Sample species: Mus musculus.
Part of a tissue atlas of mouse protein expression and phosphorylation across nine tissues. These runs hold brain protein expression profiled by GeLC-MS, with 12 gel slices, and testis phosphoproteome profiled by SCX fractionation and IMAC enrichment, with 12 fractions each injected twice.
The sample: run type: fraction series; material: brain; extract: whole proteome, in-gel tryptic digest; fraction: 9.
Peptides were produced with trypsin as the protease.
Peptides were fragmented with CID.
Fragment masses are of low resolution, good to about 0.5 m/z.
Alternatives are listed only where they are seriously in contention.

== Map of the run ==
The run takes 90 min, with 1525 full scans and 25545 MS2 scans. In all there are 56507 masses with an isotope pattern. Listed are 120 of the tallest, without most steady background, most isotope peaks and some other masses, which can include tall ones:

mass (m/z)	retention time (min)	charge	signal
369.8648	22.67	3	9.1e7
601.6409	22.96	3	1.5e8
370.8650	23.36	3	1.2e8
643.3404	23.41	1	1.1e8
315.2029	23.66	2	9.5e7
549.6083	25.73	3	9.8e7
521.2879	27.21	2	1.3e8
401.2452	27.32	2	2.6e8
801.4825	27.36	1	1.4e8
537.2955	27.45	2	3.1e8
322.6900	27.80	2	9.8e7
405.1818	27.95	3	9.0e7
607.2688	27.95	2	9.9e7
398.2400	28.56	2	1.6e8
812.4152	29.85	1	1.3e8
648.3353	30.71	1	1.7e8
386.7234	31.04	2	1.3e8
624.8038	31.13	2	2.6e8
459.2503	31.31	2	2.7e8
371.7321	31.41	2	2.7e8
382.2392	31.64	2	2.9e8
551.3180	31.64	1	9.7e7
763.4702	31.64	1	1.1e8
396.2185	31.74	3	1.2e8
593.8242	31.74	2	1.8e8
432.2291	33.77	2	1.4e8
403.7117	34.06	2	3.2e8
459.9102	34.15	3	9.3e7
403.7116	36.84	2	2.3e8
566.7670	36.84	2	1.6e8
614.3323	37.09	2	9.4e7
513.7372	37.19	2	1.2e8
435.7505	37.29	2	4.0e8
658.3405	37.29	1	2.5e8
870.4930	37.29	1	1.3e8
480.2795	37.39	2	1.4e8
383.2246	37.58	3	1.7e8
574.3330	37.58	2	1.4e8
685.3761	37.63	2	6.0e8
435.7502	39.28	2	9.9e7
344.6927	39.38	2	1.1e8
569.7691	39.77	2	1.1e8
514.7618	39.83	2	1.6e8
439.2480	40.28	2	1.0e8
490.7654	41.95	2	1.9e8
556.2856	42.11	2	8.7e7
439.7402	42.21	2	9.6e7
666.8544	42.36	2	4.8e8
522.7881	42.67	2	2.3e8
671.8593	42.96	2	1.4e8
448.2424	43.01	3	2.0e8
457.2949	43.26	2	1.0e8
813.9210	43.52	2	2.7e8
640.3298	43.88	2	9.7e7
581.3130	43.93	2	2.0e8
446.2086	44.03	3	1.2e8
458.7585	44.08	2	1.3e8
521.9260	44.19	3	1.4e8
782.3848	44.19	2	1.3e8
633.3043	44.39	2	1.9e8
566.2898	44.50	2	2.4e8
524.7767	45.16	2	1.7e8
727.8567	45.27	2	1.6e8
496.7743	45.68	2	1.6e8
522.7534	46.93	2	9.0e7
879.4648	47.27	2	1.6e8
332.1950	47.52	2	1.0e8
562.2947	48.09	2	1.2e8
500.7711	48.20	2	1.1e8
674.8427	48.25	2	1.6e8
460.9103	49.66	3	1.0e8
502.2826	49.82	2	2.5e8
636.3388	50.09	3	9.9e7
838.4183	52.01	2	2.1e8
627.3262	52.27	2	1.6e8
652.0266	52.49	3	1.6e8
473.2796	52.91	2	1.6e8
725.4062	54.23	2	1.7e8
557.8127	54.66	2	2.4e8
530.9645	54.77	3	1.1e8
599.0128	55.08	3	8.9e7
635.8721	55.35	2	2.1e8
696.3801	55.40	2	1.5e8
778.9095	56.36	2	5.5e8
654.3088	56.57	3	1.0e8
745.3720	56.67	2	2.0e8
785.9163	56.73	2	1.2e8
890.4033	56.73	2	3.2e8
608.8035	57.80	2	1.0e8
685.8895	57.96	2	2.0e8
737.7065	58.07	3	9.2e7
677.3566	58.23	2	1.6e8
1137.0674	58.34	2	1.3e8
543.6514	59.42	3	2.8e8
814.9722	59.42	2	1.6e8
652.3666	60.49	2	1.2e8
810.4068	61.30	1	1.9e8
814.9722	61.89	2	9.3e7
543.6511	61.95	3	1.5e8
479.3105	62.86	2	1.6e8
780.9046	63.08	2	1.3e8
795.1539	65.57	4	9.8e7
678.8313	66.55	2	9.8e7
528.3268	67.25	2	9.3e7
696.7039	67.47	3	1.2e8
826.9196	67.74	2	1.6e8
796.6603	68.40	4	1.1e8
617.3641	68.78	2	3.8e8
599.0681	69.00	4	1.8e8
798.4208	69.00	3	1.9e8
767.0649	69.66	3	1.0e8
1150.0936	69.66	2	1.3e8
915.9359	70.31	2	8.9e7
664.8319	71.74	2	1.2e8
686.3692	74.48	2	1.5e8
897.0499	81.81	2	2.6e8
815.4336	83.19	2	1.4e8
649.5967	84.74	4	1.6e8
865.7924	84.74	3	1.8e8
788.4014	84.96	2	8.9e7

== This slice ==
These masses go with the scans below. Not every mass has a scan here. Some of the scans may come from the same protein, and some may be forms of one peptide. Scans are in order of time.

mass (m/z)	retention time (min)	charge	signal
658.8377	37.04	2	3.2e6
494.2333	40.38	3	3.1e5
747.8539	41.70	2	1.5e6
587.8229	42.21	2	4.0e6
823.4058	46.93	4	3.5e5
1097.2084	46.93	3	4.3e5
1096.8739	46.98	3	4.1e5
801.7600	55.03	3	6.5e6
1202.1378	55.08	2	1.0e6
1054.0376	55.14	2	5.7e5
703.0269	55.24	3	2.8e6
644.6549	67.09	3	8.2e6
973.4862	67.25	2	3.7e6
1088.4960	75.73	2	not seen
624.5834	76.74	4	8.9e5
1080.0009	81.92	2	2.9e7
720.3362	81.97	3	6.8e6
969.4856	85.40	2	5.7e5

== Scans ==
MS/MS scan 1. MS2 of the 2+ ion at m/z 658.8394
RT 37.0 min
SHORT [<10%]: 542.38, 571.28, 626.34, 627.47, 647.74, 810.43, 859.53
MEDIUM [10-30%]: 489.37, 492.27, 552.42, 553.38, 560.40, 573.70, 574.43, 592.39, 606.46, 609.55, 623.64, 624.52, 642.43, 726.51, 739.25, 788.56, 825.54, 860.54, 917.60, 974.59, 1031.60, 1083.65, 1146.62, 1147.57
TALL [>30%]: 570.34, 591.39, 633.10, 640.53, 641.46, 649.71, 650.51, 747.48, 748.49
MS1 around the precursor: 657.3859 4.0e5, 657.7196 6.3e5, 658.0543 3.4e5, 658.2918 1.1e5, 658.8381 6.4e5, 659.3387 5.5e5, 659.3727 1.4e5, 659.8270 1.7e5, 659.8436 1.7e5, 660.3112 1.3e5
Best hit: VADGGGIGVVEESK
Estimated confidence: 0.99
From: Prostaglandin reductase 2 (Ptgr2, Q8VDQ1)
Interpreted peaks: 492.27 -> y4, 591.39 -> y5, 747.48 -> y7, 860.54 -> y8, 917.60 -> y9, 974.59 -> y10, 1031.60 -> y11, 1146.62 -> y12, 609.55 -> y13(2+), 570.34 -> b7, 627.47 -> b8, 726.51 -> b9, 825.54 -> b10, 1083.65 -> b12, 552.42 -> b7-H2O, 542.38 -> a7, 649.71 -> prec-H2O(2+), 571.28 -> b7 isotope, 592.39 -> y5 isotope, 748.49 -> y7 isotope, 1147.57 -> y12 isotope

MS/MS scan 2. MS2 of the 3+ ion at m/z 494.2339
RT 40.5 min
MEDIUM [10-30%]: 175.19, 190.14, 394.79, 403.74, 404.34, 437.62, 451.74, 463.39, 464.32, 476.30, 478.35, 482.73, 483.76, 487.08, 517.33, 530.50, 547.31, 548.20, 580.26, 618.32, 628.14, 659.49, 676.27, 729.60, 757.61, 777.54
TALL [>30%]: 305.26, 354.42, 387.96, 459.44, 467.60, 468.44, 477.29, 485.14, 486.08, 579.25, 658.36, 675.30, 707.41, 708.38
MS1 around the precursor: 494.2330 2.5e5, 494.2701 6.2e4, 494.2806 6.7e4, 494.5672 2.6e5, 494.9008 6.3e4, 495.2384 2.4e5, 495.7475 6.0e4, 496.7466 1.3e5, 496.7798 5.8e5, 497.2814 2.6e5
Best hit: LGNYVGAVQDC[Carbamidomethyl]ER
Estimated confidence: 0.99
From: Small glutamine-rich tetratricopeptide repeat-containing protein alpha (Sgta, Q8BJU0)
Interpreted peaks: 175.19 -> y1, 464.32 -> y3, 579.25 -> y4, 707.41 -> y5, 354.42 -> y5(2+), 403.74 -> y6(2+), 467.60 -> y8(2+), 517.33 -> y9(2+), 547.31 -> b5, 675.30 -> b7, 387.96 -> b8(2+), 451.74 -> b9(2+), 676.27 -> b7 isotope, 708.38 -> y5 isotope

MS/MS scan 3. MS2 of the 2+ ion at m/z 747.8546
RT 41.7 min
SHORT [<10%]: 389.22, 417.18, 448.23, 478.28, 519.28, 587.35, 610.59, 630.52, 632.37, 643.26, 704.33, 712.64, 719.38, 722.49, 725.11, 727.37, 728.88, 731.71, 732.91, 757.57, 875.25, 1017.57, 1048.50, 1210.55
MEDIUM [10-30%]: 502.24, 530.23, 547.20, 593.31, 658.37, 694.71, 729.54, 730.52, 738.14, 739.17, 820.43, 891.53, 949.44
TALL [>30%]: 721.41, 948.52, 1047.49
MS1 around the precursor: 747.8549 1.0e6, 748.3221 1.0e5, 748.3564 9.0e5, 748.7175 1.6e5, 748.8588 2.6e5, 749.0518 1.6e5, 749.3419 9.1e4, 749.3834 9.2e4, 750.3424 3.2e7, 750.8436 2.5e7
Relative to scan 2, this peptide measures about 14.01 Da heavier. Shared peaks include that scan's b5. Moved by the same mass: scan 2's y3 to 478.28, y4 to 593.31, y5 to 721.41.
Best hit: LGNYVGAVQDC[Propionamide]ER
Estimated confidence: 0.70
From: Small glutamine-rich tetratricopeptide repeat-containing protein alpha (Sgta, Q8BJU0), if the peptide is right
Interpreted peaks: 478.28 -> y3, 593.31 -> y4, 721.41 -> y5, 820.43 -> y6, 891.53 -> y7, 948.52 -> y8, 1047.49 -> y9, 1210.55 -> y10, 448.23 -> b4, 547.20 -> b5, 1017.57 -> b10, 704.33 -> y5-NH3, 530.23 -> b5-NH3, 587.35 -> b6-NH3, 658.37 -> b7-NH3, 757.57 -> b8-NH3, 519.28 -> a5, 722.49 -> y5 isotope, 949.44 -> y8 isotope, 1048.50 -> y9 isotope

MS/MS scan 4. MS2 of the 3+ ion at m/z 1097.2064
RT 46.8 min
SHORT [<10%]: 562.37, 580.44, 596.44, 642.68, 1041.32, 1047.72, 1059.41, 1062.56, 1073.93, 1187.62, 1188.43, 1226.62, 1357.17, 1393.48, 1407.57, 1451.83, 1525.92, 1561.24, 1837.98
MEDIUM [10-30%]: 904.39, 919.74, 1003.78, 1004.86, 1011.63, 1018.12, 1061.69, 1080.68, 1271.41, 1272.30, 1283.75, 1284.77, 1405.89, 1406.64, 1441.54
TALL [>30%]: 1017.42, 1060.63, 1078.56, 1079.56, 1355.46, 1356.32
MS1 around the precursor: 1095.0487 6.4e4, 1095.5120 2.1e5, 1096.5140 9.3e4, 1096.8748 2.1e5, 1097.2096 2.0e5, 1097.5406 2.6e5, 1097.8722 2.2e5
Best hit: APAPAATPAPAPAAQ[Deamidated]PAPAEEGAGPGAC[Carbamidomethyl]SLHLSER
Estimated confidence: 0.65
Close rivals: APAPAATPAPAPAAQPAPAEEGAGPGAC[Carbamidomethyl]SLHLSER isolated at M+1 (confidence 0.10)
The 1 Da shift has two readings: isotope or deamidation.
From: Alpha/beta hydrolase domain-containing protein 17C (Abhd17c, Q8VCV1), if the peptide is right
Interpreted peaks, assuming the first: 1226.62 -> y11, 1283.75 -> y12, 1837.98 -> y18, 919.74 -> y18(2+), 1003.78 -> y20(2+), 1187.62 -> y24(2+), 1271.41 -> y26(2+), 1355.46 -> y28(2+), 904.39 -> y28(3+), 1405.89 -> y29(2+), 1525.92 -> y32(2+), 1017.42 -> y32(3+), 1561.24 -> y33(2+), 1041.32 -> y33(3+), 580.44 -> b7, 1011.63 -> y32-H2O(3+), 562.37 -> b7-H2O, 1441.54 -> y30(2+) or b32-H2O(2+)

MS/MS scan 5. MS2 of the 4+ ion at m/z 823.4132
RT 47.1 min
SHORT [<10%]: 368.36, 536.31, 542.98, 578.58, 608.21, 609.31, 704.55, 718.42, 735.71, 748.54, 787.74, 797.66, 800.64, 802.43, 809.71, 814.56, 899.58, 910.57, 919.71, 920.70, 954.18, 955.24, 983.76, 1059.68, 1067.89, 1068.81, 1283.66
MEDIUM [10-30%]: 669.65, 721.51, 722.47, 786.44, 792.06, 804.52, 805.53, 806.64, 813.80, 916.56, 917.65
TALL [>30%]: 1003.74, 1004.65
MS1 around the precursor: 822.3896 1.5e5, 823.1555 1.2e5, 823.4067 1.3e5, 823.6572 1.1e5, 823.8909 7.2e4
Best hit: APAPAATPAPAPAAQPAPAEEGAGPGAC[Carbamidomethyl]SLHLSER isolated at M+2
Estimated confidence: 0.60
From: Alpha/beta hydrolase domain-containing protein 17C (Abhd17c, Q8VCV1), if the peptide is right
Interpreted peaks: 919.71 -> y18(2+), 669.65 -> y20(3+), 735.71 -> y22(3+), 792.06 -> y24(3+), 748.54 -> b9, 916.56 -> b11, 578.58 -> b14(2+), 910.57 -> y18-H2O(2+), 1003.74 -> b23(2+) or y20(2+), 917.65 -> b11 isotope

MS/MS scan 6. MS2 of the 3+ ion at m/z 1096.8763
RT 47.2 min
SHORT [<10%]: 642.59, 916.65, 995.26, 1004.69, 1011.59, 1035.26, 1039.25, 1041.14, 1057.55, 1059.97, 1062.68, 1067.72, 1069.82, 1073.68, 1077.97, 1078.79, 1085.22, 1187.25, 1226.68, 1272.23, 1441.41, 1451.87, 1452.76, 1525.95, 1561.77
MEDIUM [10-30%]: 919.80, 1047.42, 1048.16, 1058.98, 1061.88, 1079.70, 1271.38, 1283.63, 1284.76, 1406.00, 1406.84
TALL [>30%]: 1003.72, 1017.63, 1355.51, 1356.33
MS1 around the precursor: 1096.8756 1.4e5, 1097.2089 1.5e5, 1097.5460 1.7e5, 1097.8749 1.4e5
Best hit: APAPAATPAPAPAAQPAPAEEGAGPGAC[Carbamidomethyl]SLHLSER
Estimated confidence: 0.90
From: Alpha/beta hydrolase domain-containing protein 17C (Abhd17c, Q8VCV1)
Interpreted peaks: 1226.68 -> y11, 919.80 -> y18(2+), 1187.25 -> y24(2+), 1271.38 -> y26(2+), 1355.51 -> y28(2+), 1406.00 -> y29(2+), 1017.63 -> y32(3+), 1041.14 -> y33(3+), 916.65 -> b11, 1451.87 -> b17, 1003.72 -> y20(2+) or b23(2+), 1058.98 -> y21-H2O(2+) or y21-NH3(2+), 1283.63 -> y12 or b15, 1452.76 -> b17 isotope

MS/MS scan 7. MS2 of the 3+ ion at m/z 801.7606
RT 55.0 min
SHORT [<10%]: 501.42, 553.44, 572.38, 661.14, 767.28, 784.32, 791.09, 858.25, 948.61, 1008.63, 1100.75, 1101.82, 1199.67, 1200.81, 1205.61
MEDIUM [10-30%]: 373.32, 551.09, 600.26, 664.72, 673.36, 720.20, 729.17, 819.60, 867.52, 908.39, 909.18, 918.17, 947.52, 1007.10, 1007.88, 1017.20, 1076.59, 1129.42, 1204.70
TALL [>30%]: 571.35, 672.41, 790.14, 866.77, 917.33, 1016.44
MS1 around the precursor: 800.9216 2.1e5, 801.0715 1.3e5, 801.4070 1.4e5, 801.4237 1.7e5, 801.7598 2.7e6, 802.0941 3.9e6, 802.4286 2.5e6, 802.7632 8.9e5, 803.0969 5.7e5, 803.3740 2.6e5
Best hit: QVIHPNQIAVVQEQFTPTPEK
Estimated confidence: 0.99
From: Citramalyl-CoA lyase, mitochondrial (Clybl, Q8R4N0)
Interpreted peaks: 373.32 -> y3, 571.35 -> y5, 672.41 -> y6, 819.60 -> y7, 947.52 -> y8, 1076.59 -> y9, 1204.70 -> y10, 858.25 -> y15(2+), 501.42 -> b9(2+), 1100.75 -> b10, 551.09 -> b10(2+), 1199.67 -> b11, 600.26 -> b11(2+), 664.72 -> b12(2+), 729.17 -> b13(2+), 866.77 -> b15(2+), 917.33 -> b16(2+), 1016.44 -> b18(2+), 553.44 -> y5-H2O, 1007.10 -> b18-H2O(2+), 720.20 -> b13-H2O(2+) or y19-H2O(3+), 1129.42 -> b20(2+) or y20-H2O(2+), 572.38 -> y5 isotope, 673.36 -> y6 isotope, 948.61 -> y8 isotope, 1200.81 -> b11 isotope, 1205.61 -> y10 isotope

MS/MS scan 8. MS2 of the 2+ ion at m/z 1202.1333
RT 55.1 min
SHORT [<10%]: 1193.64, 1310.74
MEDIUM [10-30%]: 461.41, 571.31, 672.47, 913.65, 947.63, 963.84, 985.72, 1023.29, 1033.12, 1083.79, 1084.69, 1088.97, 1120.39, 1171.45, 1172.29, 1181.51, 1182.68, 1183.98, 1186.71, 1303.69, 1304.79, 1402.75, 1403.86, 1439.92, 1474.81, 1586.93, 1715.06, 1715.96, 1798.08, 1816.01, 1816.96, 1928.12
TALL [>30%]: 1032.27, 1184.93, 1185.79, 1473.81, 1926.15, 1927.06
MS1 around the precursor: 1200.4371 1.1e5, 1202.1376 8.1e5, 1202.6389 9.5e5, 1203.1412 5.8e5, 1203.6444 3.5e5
Best hit: QVIHPNQIAVVQEQFTPTPEK
Estimated confidence: 0.99
From: Citramalyl-CoA lyase, mitochondrial (Clybl, Q8R4N0)
Interpreted peaks: 571.31 -> y5, 947.63 -> y8, 1303.69 -> y11, 1402.75 -> y12, 1473.81 -> y13, 1586.93 -> y14, 1715.06 -> y15, 1926.15 -> y17, 963.84 -> y17(2+), 1032.27 -> y18(2+), 1088.97 -> y19(2+), 1023.29 -> y18-H2O(2+), 461.41 -> b4-NH3, 913.65 -> b8-NH3, 1083.79 -> b10-NH3, 1182.68 -> b11-NH3, 1310.74 -> b12-NH3, 1439.92 -> b13-NH3, 1816.01 -> b16-NH3, 672.47 -> y6 or b6-NH3, 1084.69 -> b10-NH3 isotope, 1304.79 -> y11 isotope, 1403.86 -> y12 isotope, 1474.81 -> y13 isotope, 1816.96 -> b16-NH3 isotope, 1927.06 -> y17 isotope

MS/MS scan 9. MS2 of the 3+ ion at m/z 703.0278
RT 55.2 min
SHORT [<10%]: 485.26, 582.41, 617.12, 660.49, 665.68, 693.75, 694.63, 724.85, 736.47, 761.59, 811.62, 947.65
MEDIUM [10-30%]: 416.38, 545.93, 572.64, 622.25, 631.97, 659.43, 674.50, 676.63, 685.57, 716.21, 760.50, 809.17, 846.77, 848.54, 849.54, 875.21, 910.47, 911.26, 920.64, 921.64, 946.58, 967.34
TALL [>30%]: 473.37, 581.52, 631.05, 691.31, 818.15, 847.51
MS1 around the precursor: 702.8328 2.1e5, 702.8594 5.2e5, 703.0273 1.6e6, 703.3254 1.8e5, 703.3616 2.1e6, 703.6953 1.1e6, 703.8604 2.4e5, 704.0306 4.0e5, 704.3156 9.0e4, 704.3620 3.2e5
Best hit: VIHGNPSGVDNAVSTWGGALR
Estimated confidence: 0.99
From: Mevalonate kinase (Mvk, Q9R008)
Interpreted peaks: 416.38 -> y4, 473.37 -> y5, 659.43 -> y6, 760.50 -> y7, 847.51 -> y8, 946.58 -> y9, 545.93 -> b11(2+), 581.52 -> b12(2+), 631.05 -> b13(2+), 674.50 -> b14(2+), 724.85 -> b15(2+), 818.15 -> b16(2+), 846.77 -> b17(2+), 875.21 -> b18(2+), 910.47 -> b19(2+), 967.34 -> b20(2+), 736.47 -> y15-H2O(2+), 809.17 -> b16-H2O(2+), 660.49 -> y6 isotope, 761.59 -> y7 isotope, 848.54 -> y8 isotope, 947.65 -> y9 isotope

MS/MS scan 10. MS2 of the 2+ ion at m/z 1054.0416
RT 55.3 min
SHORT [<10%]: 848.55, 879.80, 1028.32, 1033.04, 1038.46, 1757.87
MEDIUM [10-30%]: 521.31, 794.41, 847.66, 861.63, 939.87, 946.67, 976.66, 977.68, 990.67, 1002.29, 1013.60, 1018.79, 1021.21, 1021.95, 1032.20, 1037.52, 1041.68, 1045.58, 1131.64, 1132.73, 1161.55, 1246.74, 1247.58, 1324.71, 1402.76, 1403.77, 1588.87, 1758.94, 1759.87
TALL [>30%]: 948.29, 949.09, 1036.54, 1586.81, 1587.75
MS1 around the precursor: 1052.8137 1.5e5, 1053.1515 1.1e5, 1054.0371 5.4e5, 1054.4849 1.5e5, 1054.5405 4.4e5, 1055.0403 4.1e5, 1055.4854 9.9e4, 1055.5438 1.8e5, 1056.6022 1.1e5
Best hit: VIHGNPSGVDNAVSTWGGALR
Estimated confidence: 0.90
From: Mevalonate kinase (Mvk, Q9R008)
Interpreted peaks: 847.66 -> y8, 946.67 -> y9, 1131.64 -> y11, 1246.74 -> y12, 1402.76 -> y14, 1586.81 -> y16, 1757.87 -> y18, 879.80 -> y18(2+), 948.29 -> y19(2+), 521.31 -> b5, 861.63 -> b9, 976.66 -> b10, 1161.55 -> b12, 848.55 -> y8 isotope, 977.68 -> b10 isotope, 1132.73 -> y11 isotope, 1587.75 -> y16 isotope, 1758.94 -> y18 isotope

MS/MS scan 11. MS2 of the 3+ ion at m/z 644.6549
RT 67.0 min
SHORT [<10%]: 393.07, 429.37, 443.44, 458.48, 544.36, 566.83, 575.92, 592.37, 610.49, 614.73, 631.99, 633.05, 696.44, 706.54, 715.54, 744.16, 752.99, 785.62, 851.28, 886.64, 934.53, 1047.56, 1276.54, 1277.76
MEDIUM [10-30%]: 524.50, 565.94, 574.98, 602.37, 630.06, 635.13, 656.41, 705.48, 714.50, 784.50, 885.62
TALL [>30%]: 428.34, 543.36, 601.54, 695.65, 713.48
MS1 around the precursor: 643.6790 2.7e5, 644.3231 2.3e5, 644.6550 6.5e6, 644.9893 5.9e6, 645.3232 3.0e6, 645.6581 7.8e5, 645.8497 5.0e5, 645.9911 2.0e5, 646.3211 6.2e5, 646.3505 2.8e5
Best hit: AC[Carbamidomethyl]GDSTLTQITAGLDPVGR
Estimated confidence: 0.99
From: Guanine nucleotide-binding protein G(I)/G(S)/G(T) subunit beta-2 (Gnb2, P62880)
Interpreted peaks: 428.34 -> y4, 543.36 -> y5, 656.41 -> y6, 713.48 -> y7, 784.50 -> y8, 885.62 -> y9, 443.44 -> y9(2+), 592.37 -> b6, 705.48 -> b7, 934.53 -> b9, 1047.56 -> b10, 524.50 -> b10(2+), 574.98 -> b11(2+), 610.49 -> b12(2+), 1276.54 -> b13, 695.65 -> b14(2+), 752.99 -> b15(2+), 565.94 -> b11-H2O(2+), 601.54 -> b12-H2O(2+), 630.06 -> b13-H2O(2+), 744.16 -> b15-H2O(2+), 429.37 -> y4 isotope, 544.36 -> y5 isotope, 706.54 -> b7 isotope, 714.50 -> y7 isotope, 785.62 -> y8 isotope, 886.64 -> y9 isotope

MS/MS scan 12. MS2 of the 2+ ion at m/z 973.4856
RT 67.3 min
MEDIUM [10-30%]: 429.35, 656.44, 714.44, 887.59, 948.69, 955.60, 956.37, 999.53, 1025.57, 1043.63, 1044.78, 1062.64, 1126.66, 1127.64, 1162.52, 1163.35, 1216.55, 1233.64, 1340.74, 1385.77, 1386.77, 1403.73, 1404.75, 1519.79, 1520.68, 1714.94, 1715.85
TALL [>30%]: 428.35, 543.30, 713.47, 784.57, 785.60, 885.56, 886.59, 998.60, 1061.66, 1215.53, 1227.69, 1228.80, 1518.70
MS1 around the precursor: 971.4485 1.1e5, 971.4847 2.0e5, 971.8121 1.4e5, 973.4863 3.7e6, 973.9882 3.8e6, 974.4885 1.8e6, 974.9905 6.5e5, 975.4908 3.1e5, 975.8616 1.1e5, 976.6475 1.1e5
Best hit: no confident match

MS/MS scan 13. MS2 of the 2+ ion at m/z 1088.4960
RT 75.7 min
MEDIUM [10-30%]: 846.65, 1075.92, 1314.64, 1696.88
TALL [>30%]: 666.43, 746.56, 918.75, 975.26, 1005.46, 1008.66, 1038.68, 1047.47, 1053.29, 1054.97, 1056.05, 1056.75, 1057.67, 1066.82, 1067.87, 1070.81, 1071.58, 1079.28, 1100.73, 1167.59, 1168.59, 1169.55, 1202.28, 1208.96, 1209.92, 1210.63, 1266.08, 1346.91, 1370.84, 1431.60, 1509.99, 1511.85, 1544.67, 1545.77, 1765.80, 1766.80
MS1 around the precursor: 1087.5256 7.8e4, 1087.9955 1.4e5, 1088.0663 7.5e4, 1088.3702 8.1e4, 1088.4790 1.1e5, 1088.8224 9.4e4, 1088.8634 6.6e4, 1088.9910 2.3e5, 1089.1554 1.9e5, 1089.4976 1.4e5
Best hit: LLLAGYDDFNC[Carbamidomethyl]NIWDAM[Oxidation]K isolated at M+1
Estimated confidence: 0.65
Close rivals: LLLAGYDDFN[Deamidated]C[Carbamidomethyl]NIWDAM[Oxidation]K (confidence 0.15)
The 1 Da shift has two readings: isotope or deamidation.
From: Guanine nucleotide-binding protein G(I)/G(S)/G(T) subunit beta-2 (Gnb2, P62880), if the peptide is right
Interpreted peaks, assuming the first: 666.43 -> y5, 1167.59 -> y9, 1314.64 -> y10, 1544.67 -> y12, 918.75 -> y15(2+), 975.26 -> y16(2+), 746.56 -> b7, 1008.66 -> b9, 1509.99 -> b13, 1079.28 -> prec-H2O(2+)

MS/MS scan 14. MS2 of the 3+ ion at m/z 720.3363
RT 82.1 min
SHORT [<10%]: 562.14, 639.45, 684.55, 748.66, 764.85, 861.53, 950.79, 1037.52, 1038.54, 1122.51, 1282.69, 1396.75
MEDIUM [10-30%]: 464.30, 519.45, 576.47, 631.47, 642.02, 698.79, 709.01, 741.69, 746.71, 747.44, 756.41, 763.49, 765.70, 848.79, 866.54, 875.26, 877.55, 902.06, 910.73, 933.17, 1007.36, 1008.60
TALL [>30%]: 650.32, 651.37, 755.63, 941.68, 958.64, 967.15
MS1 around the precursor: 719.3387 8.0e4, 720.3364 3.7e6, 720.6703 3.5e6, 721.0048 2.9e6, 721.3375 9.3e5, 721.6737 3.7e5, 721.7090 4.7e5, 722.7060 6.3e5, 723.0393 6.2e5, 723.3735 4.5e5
Best hit: LLLAGYDDFNC[Carbamidomethyl]NIWDAMK
Estimated confidence: 0.99
From: Guanine nucleotide-binding protein G(I)/G(S)/G(T) subunit beta-2 (Gnb2, P62880)
Interpreted peaks: 464.30 -> y4, 650.32 -> y5, 763.49 -> y6, 877.55 -> y7, 1037.52 -> y8, 519.45 -> y8(2+), 576.47 -> y9(2+), 764.85 -> y12(2+), 875.26 -> y14(2+), 910.73 -> y15(2+), 967.15 -> y16(2+), 631.47 -> b6, 861.53 -> b8, 1122.51 -> b10, 562.14 -> b10(2+), 1282.69 -> b11, 642.02 -> b11(2+), 1396.75 -> b12, 755.63 -> b13(2+), 848.79 -> b14(2+), 941.68 -> b16(2+), 1007.36 -> b17(2+), 651.37 -> y5 isotope

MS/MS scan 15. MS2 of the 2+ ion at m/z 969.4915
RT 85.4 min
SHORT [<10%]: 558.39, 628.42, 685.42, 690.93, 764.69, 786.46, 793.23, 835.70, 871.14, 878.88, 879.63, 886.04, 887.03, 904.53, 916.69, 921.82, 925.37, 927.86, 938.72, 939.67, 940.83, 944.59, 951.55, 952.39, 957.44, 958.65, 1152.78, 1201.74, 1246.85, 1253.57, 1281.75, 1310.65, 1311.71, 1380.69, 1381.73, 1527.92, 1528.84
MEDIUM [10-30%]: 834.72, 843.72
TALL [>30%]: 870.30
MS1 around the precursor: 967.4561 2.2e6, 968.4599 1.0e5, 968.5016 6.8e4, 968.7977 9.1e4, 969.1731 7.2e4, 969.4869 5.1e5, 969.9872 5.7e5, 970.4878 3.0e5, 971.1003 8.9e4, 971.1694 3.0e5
Best hit: LGFGGPVGPEAGLEVFGTAY
Estimated confidence: 0.90
From: Glycerol-3-phosphate phosphatase (Pgp, Q8CHP8)
Interpreted peaks: 558.39 -> y5, 786.46 -> y7, 1310.65 -> y13, 628.42 -> b7, 685.42 -> b8, 1152.78 -> b13, 1281.75 -> b14, 1380.69 -> b15, 1527.92 -> b16, 1311.71 -> y13 isotope, 1381.73 -> b15 isotope, 1528.84 -> b16 isotope

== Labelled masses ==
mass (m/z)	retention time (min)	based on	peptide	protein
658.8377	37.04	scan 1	VADGGGIGVVEESK	Ptgr2
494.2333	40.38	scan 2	LGNYVGAVQDC[Carbamidomethyl]ER	Sgta
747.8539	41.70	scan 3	LGNYVGAVQDC[Propionamide]ER (uncertain)	Sgta, if the peptide is right
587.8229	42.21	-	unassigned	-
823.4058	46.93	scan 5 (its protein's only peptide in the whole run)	APAPAATPAPAPAAQPAPAEEGAGPGAC[Carbamidomethyl]SLHLSER isolated at M+2 (uncertain)	Abhd17c, if the peptide is right (rests on one peptide)
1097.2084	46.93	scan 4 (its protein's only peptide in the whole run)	APAPAATPAPAPAAQ[Deamidated]PAPAEEGAGPGAC[Carbamidomethyl]SLHLSER (uncertain)	Abhd17c, if the peptide is right (rests on one peptide)
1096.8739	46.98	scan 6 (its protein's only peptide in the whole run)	APAPAATPAPAPAAQPAPAEEGAGPGAC[Carbamidomethyl]SLHLSER	Abhd17c (rests on one peptide)
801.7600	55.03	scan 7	QVIHPNQIAVVQEQFTPTPEK	Clybl
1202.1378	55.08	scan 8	QVIHPNQIAVVQEQFTPTPEK	Clybl
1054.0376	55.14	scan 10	VIHGNPSGVDNAVSTWGGALR	Mvk
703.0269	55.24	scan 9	VIHGNPSGVDNAVSTWGGALR	Mvk
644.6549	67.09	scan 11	AC[Carbamidomethyl]GDSTLTQITAGLDPVGR	Gnb2
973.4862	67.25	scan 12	unassigned	-
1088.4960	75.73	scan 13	LLLAGYDDFNC[Carbamidomethyl]NIWDAM[Oxidation]K isolated at M+1 (uncertain)	Gnb2, if the peptide is right
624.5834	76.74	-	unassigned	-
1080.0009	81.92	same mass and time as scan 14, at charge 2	LLLAGYDDFNC[Carbamidomethyl]NIWDAMK	Gnb2
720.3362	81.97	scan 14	LLLAGYDDFNC[Carbamidomethyl]NIWDAMK	Gnb2
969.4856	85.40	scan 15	LGFGGPVGPEAGLEVFGTAY	Pgp

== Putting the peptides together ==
- Scans 11 and 14: 2 peptides of Guanine nucleotide-binding protein G(I)/G(S)/G(T) subunit beta-2 (Gnb2, P62880). These scans cover residues 24-42 and 284-301 of its 340 residues. Scan 13 may belong here too.